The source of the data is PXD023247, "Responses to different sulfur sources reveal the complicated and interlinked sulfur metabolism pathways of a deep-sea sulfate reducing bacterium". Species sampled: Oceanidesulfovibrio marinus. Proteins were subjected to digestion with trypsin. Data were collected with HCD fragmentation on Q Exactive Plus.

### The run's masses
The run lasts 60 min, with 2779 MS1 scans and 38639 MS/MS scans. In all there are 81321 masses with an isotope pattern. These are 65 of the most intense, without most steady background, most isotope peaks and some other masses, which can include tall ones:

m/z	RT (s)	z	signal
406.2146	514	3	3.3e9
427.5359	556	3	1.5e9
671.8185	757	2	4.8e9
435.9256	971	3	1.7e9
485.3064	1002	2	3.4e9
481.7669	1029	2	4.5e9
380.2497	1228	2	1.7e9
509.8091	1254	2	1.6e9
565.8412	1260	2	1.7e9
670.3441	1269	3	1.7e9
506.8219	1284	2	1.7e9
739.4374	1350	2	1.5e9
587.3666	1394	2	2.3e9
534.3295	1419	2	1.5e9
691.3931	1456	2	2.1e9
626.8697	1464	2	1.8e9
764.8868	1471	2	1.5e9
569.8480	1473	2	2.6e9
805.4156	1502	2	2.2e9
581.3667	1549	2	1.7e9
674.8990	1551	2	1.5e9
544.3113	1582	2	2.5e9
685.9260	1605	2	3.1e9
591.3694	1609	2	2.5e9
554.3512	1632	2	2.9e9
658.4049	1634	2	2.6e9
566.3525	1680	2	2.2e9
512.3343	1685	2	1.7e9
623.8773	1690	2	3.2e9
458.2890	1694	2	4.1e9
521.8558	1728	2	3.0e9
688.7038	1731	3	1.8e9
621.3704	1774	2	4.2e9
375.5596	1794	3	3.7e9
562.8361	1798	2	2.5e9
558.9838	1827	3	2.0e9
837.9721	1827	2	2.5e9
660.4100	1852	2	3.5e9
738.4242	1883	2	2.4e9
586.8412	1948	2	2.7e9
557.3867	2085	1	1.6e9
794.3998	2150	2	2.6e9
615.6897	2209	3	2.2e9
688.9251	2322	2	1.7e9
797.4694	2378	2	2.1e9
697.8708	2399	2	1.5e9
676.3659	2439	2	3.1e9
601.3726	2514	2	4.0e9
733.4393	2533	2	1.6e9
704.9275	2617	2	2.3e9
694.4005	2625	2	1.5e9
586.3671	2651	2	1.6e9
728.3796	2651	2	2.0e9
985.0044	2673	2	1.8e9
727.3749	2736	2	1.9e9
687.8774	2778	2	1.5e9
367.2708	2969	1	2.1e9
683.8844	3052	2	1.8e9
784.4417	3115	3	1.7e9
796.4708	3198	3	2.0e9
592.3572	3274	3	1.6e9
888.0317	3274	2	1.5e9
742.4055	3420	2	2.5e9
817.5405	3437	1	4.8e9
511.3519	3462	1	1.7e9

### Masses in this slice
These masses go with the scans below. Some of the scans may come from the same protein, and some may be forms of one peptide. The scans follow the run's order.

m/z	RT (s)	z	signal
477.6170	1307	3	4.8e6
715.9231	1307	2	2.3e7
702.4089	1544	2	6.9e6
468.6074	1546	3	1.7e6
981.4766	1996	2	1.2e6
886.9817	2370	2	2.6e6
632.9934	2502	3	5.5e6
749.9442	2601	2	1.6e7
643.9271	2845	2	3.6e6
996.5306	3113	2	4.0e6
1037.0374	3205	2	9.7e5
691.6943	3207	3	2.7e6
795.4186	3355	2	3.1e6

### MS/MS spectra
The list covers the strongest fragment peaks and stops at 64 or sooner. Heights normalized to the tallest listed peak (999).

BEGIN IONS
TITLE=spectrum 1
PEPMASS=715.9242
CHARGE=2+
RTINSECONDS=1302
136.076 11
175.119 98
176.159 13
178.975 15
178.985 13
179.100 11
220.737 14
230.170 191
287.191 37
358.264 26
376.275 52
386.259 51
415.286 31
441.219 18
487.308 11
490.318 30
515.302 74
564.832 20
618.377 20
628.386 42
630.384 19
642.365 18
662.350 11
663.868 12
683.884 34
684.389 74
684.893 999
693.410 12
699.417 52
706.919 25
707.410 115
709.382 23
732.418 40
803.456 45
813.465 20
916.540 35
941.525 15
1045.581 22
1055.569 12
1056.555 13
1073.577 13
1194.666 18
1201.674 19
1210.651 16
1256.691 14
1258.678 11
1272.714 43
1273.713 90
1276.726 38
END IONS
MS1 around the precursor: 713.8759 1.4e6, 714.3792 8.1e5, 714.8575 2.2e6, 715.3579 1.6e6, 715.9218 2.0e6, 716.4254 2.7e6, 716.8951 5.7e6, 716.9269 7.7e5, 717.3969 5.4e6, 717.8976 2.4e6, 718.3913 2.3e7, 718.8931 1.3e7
Matched peaks:
376.28 y1
490.32 y2
618.38 y3
732.42 y4
803.46 y5
916.54 y6
1045.58 y7
287.19 b1
386.26 b2
515.30 b3
628.39 b4
699.42 b5
813.47 b6
941.53 b7
1055.57 b8
358.26 a2
487.31 a3
706.92 prec-H2O^2
707.41 prec-NH3^2
230.17 cleaved tag
Candidates, best first: {"(tmt)-GVELANQNK(tmt)": 0.99}
Source protein: TolC family protein (E8L03_05520, A0ABX6NCT7)

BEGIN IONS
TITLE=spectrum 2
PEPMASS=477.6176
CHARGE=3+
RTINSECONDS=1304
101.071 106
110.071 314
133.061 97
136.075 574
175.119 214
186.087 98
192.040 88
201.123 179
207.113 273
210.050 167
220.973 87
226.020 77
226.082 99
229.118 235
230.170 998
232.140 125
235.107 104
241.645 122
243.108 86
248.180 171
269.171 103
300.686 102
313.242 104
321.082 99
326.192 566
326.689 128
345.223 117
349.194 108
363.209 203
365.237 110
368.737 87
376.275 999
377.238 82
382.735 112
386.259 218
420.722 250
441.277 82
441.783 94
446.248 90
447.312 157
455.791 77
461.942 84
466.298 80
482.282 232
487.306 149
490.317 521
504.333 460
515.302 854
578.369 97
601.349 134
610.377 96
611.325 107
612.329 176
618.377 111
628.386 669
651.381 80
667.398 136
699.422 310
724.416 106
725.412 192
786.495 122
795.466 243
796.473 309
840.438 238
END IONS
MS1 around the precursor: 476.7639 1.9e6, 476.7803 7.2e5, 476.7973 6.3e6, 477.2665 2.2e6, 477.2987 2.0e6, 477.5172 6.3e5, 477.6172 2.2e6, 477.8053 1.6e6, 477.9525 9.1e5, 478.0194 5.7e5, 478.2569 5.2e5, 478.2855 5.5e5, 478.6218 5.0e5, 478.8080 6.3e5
Same neutral mass as scan 1, at another charge and at about the same time. Shared peaks include scan 1's b2, b3, b4, b5, y1, y2 and y3.
Matched peaks:
376.28 y1
490.32 y2
618.38 y3
386.26 b2
515.30 b3
628.39 b4
699.42 b5
601.35 y3-NH3
610.38 b4-H2O
487.31 a3
101.07 imm Q
230.17 cleaved tag
Candidates, best first: {"(tmt)-GVELANQNK(tmt)": 0.99}
Source protein: TolC family protein (E8L03_05520, A0ABX6NCT7)

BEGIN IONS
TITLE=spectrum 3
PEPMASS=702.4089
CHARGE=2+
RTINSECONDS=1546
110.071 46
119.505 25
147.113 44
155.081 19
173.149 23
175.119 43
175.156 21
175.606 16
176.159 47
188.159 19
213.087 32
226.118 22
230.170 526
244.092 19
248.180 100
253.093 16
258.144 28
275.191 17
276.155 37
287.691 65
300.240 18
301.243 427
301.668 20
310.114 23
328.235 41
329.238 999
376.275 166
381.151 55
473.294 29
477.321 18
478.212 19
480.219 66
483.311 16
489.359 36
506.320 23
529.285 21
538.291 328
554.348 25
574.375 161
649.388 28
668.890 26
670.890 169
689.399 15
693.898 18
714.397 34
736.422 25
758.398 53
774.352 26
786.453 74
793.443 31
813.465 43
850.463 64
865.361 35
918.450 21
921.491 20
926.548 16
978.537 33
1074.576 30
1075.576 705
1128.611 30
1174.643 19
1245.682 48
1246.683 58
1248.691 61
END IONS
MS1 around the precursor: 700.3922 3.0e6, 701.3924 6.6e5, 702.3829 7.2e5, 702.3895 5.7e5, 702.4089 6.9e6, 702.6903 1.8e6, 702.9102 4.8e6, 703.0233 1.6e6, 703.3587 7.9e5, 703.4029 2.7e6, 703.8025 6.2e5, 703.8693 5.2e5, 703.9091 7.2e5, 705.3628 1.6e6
Matched peaks:
376.28 y1
489.36 y2
649.39 y3
736.42 y4
793.44 y5
850.46 y6
1075.58 y9
538.29 y9^2
329.24 b1
483.31 b3
554.35 b4
529.29 y9-H2O^2
301.24 a1
693.90 prec-NH3^2
155.08 int. PG
226.12 int. PGA
230.17 cleaved tag
Candidates, best first: {"(tmt)-VPGAGGSC(cam)LK(tmt)": 0.99}
Source protein: Hydrogenase formation protein HypD (hypD, A0ABX6NJH6)

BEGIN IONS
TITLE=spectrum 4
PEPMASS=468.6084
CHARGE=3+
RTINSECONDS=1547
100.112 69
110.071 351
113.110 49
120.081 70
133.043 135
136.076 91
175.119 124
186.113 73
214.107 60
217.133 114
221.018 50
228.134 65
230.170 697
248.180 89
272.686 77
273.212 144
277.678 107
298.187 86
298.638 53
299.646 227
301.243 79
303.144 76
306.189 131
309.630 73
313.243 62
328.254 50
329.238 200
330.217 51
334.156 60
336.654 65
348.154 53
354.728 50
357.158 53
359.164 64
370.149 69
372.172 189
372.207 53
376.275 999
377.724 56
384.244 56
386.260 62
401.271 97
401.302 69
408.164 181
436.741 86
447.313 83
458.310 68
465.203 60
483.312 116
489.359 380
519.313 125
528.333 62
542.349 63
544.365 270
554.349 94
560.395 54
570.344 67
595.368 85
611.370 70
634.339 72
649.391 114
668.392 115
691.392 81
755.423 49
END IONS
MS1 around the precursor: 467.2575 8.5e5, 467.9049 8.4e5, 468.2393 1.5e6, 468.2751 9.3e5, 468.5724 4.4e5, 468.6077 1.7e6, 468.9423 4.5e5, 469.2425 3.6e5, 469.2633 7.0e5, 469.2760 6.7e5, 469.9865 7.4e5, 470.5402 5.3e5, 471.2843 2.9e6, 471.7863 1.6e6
Same neutral mass as scan 3, in a different charge state and at about the same time. Recurring here: that scan's b1, b3, b4, y1, y2 and y3.
Matched peaks:
376.28 y1
489.36 y2
649.39 y3
329.24 b1
483.31 b3
554.35 b4
611.37 b5
668.39 b6
755.42 b7
301.24 a1
133.04 imm C(cam)
230.17 cleaved tag
Candidates, best first: {"(tmt)-VPGAGGSC(cam)LK(tmt)": 0.99}
Source protein: Hydrogenase formation protein HypD (hypD, A0ABX6NJH6)

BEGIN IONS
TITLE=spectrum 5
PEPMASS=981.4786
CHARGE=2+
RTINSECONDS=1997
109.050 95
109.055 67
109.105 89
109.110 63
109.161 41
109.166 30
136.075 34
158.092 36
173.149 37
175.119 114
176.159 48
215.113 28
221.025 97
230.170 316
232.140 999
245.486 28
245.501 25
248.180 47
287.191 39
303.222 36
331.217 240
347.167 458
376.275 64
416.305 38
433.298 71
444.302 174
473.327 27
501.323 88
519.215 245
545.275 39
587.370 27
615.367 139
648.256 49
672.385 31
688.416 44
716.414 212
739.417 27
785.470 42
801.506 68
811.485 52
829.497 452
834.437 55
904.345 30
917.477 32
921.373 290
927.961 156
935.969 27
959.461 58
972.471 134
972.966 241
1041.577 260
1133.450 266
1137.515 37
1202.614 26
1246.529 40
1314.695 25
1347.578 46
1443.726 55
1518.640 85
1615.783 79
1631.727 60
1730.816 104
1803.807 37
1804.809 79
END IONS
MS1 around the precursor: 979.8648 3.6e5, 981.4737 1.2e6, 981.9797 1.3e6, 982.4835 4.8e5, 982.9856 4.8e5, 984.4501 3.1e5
Matched peaks:
175.12 y1
232.14 y2
347.17 y3
519.22 y5
648.26 y6
921.37 y8
1133.45 y10
1246.53 y11
1347.58 y12
1518.64 y14
1631.73 y15
331.22 b1
444.30 b2
501.32 b3
615.37 b4
716.41 b5
829.50 b6
1041.58 b8
1314.70 b10
1443.73 b11
1615.78 b13
1730.82 b14
158.09 y1-NH3
215.11 y2-NH3
904.35 y8-NH3
811.49 b6-H2O
303.22 a1
416.31 a2
473.33 a3
587.37 a4
688.42 a5
801.51 a6
972.47 prec-H2O^2
972.97 prec-NH3^2
230.17 cleaved tag
Candidates, best first: {"(tmt)-TLGNTLPDC(cam)IEGDDGR": 0.99}
Source protein: histidine kinase (E8L03_00315, A0ABX6NB41)

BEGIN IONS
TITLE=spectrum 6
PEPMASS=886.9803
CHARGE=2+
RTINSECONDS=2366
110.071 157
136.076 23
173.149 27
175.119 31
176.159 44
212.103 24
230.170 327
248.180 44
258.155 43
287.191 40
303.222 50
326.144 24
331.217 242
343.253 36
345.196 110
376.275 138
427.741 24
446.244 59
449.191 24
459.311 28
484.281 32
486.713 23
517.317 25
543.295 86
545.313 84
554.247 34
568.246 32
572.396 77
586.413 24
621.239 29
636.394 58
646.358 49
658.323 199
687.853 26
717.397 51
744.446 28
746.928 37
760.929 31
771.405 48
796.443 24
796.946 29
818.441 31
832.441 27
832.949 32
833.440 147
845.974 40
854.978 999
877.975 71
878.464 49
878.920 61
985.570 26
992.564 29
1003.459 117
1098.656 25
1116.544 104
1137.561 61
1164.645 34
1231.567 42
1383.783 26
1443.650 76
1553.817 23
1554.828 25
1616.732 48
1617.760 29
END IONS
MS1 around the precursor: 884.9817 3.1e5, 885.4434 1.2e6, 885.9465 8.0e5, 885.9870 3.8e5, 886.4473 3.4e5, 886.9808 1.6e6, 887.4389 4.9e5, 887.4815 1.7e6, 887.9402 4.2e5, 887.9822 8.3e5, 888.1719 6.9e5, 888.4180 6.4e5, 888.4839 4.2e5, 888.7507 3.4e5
Matched peaks:
376.28 y1
636.39 y3
345.20 b1
446.24 b2
545.31 b3
646.36 b4
717.40 b5
818.44 b6
1137.56 b9
459.31 y2-CH4SO
572.40 y3-CH4SO
744.45 y5-CH4SO
992.56 y7-CH4SO
1164.65 y9-CH4SO
517.32 a3
854.98 prec-CH4SO^2
877.98 prec-H2O^2
878.46 prec-NH3^2
230.17 cleaved tag
Candidates, best first: {"(tmt)-DTVTATFGDLM(ox)K(tmt)": 0.99}
Source protein: Hydrogenase formation protein HypD (hypD, A0ABX6NJH6)

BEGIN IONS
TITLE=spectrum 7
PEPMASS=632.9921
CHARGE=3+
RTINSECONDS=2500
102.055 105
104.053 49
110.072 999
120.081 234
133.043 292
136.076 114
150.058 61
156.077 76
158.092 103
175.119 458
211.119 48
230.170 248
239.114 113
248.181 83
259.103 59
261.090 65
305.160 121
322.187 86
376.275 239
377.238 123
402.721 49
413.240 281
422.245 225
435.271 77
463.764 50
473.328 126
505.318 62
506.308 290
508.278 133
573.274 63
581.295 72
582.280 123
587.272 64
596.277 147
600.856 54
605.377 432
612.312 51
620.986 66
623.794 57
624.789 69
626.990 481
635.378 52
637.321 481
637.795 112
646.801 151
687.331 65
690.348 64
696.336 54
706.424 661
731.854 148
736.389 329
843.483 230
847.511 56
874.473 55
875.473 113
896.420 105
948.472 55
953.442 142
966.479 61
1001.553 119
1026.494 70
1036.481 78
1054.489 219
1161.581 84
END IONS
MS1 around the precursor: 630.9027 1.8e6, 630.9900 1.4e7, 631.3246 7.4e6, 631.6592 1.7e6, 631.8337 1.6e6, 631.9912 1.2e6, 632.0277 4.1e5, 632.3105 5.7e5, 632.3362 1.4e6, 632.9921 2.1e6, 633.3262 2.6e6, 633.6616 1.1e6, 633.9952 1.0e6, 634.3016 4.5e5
Matched peaks:
175.12 y1
322.19 y2
435.27 y3
506.31 y4
605.38 y5
706.42 y6
843.48 y7
422.25 y7^2
1001.55 y9
1161.58 y10
581.30 y10^2
377.24 b1
508.28 b2
637.32 b3
736.39 b4
896.42 b5
953.44 b6
1054.49 b7
596.28 b8^2
646.80 b9^2
696.34 b10^2
731.85 b11^2
158.09 y1-NH3
305.16 y2-NH3
413.24 y7-H2O^2
463.76 y8-H2O^2
1036.48 b7-H2O
587.27 b8-H2O^2
637.80 b9-H2O^2
687.33 b10-H2O^2
1026.49 a7
626.99 prec-H2O^3
211.12 int. TH-CO
239.11 int. TH
261.09 int. ME
102.06 imm E
104.05 imm M
110.07 imm H
120.08 imm F
133.04 imm C(cam)
230.17 cleaved tag
Candidates, best first: {"(tmt)-FMEVC(cam)GTHTVAIFR": 0.99}
Source protein: Hydrogenase formation protein HypD (hypD, A0ABX6NJH6)

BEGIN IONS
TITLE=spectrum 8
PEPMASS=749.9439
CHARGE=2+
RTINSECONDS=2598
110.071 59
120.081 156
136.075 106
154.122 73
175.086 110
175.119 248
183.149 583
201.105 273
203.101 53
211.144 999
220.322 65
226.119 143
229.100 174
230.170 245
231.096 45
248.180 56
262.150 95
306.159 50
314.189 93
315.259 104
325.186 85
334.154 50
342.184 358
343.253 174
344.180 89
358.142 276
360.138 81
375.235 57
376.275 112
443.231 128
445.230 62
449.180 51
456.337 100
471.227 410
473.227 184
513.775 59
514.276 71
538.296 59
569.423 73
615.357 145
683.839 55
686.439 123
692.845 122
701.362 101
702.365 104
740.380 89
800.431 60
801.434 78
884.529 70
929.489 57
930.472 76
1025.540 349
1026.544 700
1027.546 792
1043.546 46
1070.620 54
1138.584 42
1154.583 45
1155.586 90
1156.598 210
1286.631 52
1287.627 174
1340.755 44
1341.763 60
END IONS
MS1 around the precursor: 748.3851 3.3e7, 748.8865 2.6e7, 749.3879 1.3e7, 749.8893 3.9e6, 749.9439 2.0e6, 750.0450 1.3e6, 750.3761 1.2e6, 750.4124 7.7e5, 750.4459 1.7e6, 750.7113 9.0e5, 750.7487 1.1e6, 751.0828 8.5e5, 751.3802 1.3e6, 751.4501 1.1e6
Matched peaks:
175.12 y1
615.36 y5
1043.55 y9
343.25 b1
456.34 b2
569.42 b3
884.53 b6
1025.54 y9-H2O
315.26 a1
230.17 cleaved tag
Candidates, best first: {"(tmt)-ILLAEDNLVNR": 0.90}
Source protein: histidine kinase (E8L03_00315, A0ABX6NB41)

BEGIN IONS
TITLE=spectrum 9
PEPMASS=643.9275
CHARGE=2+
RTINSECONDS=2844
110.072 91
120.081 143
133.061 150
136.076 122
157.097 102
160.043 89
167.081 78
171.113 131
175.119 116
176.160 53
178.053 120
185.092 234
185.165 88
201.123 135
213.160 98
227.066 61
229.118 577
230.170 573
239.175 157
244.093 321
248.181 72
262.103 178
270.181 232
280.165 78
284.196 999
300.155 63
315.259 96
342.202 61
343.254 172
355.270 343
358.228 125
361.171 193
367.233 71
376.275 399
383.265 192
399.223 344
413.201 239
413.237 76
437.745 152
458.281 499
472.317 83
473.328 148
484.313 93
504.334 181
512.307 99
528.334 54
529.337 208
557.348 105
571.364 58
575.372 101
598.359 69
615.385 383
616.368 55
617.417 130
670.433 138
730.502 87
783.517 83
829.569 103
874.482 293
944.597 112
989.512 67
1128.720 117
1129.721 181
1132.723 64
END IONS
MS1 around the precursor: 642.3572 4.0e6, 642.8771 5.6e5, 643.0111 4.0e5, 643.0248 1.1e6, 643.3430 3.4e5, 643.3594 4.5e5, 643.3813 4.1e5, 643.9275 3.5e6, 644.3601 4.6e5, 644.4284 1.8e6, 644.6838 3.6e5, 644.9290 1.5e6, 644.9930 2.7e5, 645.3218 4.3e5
Matched peaks:
376.28 y1
504.33 y2
617.42 y3
730.50 y4
829.57 y5
944.60 y6
343.25 b1
458.28 b2
557.35 b3
670.43 b4
783.52 b5
315.26 a1
230.17 cleaved tag
Candidates, best first: {"(tmt)-IDVLLQK(tmt)": 0.99}
Source protein: TolC family protein (E8L03_05520, A0ABX6NCT7)

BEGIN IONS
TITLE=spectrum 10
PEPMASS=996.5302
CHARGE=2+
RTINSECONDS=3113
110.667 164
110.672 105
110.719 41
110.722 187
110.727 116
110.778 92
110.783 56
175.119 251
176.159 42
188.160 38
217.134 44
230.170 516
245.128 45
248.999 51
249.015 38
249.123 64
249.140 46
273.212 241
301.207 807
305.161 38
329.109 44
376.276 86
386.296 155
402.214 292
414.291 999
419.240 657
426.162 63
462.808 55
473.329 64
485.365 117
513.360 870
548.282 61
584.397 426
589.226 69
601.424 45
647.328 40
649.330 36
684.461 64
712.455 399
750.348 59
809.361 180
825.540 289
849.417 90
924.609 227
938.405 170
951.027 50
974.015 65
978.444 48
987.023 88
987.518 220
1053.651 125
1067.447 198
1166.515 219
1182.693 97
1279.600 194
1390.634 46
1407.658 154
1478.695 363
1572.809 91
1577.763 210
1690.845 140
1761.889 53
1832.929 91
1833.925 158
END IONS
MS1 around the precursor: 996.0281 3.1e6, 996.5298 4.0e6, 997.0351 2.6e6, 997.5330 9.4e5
Matched peaks:
175.12 y1
419.24 y3
548.28 y4
649.33 y5
809.36 y6
938.41 y7
1067.45 y8
1166.52 y9
1279.60 y10
1407.66 y11
1478.70 y12
1577.76 y13
1690.85 y14
301.21 b1
414.29 b2
513.36 b3
584.40 b4
712.46 b5
825.54 b6
924.61 b7
1053.65 b8
1182.69 b9
1572.81 b12
305.16 y2-NH3
402.21 y3-NH3
1390.63 y11-NH3
273.21 a1
386.30 a2
485.37 a3
684.46 a5
987.02 prec-H2O^2
987.52 prec-NH3^2
217.13 int. PF-CO
245.13 int. PF
230.17 cleaved tag
Candidates, best first: {"(tmt)-ALVAQLVEEC(cam)TEPFR via the M+1 peak": 0.99}
Source protein: Hydrogenase formation protein HypD (hypD, A0ABX6NJH6)

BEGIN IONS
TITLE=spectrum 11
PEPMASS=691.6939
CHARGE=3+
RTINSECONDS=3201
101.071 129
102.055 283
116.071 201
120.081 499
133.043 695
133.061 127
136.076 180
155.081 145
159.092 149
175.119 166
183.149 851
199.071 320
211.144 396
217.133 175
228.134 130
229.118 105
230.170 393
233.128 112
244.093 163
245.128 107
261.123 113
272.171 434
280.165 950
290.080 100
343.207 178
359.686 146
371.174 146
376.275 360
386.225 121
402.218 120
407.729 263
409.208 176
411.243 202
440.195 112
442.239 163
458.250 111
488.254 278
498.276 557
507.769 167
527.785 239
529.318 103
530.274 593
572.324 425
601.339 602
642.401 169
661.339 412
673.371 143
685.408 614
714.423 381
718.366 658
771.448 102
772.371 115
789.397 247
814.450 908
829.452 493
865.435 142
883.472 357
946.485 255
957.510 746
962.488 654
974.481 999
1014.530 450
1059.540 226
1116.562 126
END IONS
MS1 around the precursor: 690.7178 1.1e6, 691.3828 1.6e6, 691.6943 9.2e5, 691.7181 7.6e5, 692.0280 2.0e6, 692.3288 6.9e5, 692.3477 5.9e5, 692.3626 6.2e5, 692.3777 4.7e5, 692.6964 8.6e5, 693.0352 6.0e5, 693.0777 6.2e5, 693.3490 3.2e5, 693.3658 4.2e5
Matched peaks:
175.12 y1
272.17 y2
458.25 y3
718.37 y5
359.69 y5^2
865.44 y6
962.49 y7
1059.54 y8
530.27 y8^2
1116.56 y9
488.25 b2
601.34 b3
714.42 b4
829.45 b5
957.51 b6
1014.53 b7
101.07 imm Q
102.06 imm E
120.08 imm F
136.08 imm Y
159.09 imm W
230.17 cleaved tag
Candidates, best first: {"(tmt)-EELLDQGPPFPYWPR": 0.99}
Source protein: histidine kinase (E8L03_00315, A0ABX6NB41)

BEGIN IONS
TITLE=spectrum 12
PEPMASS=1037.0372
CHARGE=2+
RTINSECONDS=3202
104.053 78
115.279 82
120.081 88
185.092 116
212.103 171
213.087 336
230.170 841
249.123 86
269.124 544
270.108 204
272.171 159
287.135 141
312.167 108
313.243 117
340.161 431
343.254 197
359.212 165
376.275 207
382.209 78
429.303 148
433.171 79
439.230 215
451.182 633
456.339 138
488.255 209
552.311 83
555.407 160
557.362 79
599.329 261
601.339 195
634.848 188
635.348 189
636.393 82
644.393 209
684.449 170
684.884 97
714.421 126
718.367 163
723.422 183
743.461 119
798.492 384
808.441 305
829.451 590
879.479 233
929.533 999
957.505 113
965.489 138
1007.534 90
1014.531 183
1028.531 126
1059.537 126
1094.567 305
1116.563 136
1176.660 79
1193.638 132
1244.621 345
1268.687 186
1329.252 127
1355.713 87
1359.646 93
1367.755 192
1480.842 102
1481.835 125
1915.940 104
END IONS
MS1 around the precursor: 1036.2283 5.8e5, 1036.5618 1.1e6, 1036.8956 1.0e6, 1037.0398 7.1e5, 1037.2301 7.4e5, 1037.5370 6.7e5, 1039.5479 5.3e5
The same neutral mass as scan 11, in a different charge state and at about the same time. Shared peaks include scan 11's b4, b5, b6, b7, y2, y5, y8 and y9.
Matched peaks:
272.17 y2
718.37 y5
1059.54 y8
1116.56 y9
1244.62 y10
1359.65 y11
359.21 b1
488.26 b2
601.34 b3
714.42 b4
829.45 b5
957.51 b6
1014.53 b7
1355.71 b10
1028.53 prec-NH3^2
120.08 imm F
230.17 cleaved tag
Candidates, best first: {"(tmt)-EELLDQGPPFPYWPR": 0.99}
Source protein: histidine kinase (E8L03_00315, A0ABX6NB41)

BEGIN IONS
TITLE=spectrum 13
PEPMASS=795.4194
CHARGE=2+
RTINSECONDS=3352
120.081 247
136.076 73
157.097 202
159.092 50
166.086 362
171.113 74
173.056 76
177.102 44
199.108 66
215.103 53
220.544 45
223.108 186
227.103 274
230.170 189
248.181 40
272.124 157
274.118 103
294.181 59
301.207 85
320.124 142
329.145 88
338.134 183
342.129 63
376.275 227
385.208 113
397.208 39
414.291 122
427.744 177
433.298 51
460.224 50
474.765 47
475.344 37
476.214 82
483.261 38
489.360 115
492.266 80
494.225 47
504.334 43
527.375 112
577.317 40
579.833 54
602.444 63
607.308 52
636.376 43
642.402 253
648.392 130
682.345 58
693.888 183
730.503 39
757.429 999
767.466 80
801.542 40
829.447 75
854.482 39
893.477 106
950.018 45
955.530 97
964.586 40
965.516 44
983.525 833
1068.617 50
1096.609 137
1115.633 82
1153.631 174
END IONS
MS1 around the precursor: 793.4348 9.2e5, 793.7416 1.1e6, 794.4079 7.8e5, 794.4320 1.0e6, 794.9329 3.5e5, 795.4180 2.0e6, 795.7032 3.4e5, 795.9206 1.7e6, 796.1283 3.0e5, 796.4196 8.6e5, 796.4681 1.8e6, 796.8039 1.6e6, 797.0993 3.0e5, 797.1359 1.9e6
Matched peaks:
166.09 y1
223.11 y2
338.13 y3
494.23 y5
607.31 y6
301.21 b1
414.29 b2
527.38 b3
642.40 b4
757.43 b5
854.48 b6
983.53 b7
1096.61 b8
1153.63 b9
320.12 y3-H2O
476.21 y5-H2O
965.52 b7-H2O
955.53 a7
1068.62 a8
157.10 int. GV
171.11 int. IG
173.06 int. DG
199.11 int. PE-CO
215.10 int. VD
227.10 int. PE
272.12 int. GVD
329.15 int. GVDG
342.13 int. DPE
385.21 int. IGVD
397.21 int. PEIG
120.08 imm F
230.17 cleaved tag
Candidates, best first: {"(tmt)-ALLDDPEIGVDGF": 0.99}
Source protein: Hydrogenase formation protein HypD (hypD, A0ABX6NJH6)

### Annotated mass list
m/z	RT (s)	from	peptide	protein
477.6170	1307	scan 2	(tmt)-GVELANQNK(tmt)	TolC family protein (A0ABX6NCT7)
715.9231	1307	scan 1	(tmt)-GVELANQNK(tmt)	TolC family protein (A0ABX6NCT7)
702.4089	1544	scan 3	(tmt)-VPGAGGSC(cam)LK(tmt)	hypD
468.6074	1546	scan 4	(tmt)-VPGAGGSC(cam)LK(tmt)	hypD
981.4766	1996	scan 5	(tmt)-TLGNTLPDC(cam)IEGDDGR	histidine kinase (A0ABX6NB41)
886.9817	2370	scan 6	(tmt)-DTVTATFGDLM(ox)K(tmt)	hypD
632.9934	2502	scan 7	(tmt)-FMEVC(cam)GTHTVAIFR	hypD
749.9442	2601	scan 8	(tmt)-ILLAEDNLVNR	histidine kinase (A0ABX6NB41)
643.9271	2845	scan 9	(tmt)-IDVLLQK(tmt)	TolC family protein (A0ABX6NCT7)
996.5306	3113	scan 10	(tmt)-ALVAQLVEEC(cam)TEPFR via the M+1 peak	hypD
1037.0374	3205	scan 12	(tmt)-EELLDQGPPFPYWPR	histidine kinase (A0ABX6NB41)
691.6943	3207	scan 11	(tmt)-EELLDQGPPFPYWPR	histidine kinase (A0ABX6NB41)
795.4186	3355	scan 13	(tmt)-ALLDDPEIGVDGF	hypD

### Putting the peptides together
- Scans 1, 2 and 9: 2 peptides of TolC family protein (E8L03_05520, A0ABX6NCT7). These scans cover residues 191-199 and 293-299 of its 467 residues.
- Scans 3, 4, 6, 7, 10 and 13: 5 peptides of Hydrogenase formation protein HypD (hypD, A0ABX6NJH6). These scans cover residues 15-43, 83-104 and 178-190 of its 363 residues.
- Scans 5, 8, 11 and 12: 3 peptides of histidine kinase (E8L03_00315, A0ABX6NB41). These scans cover residues 220-234, 417-432 and 572-582 of its 697 residues.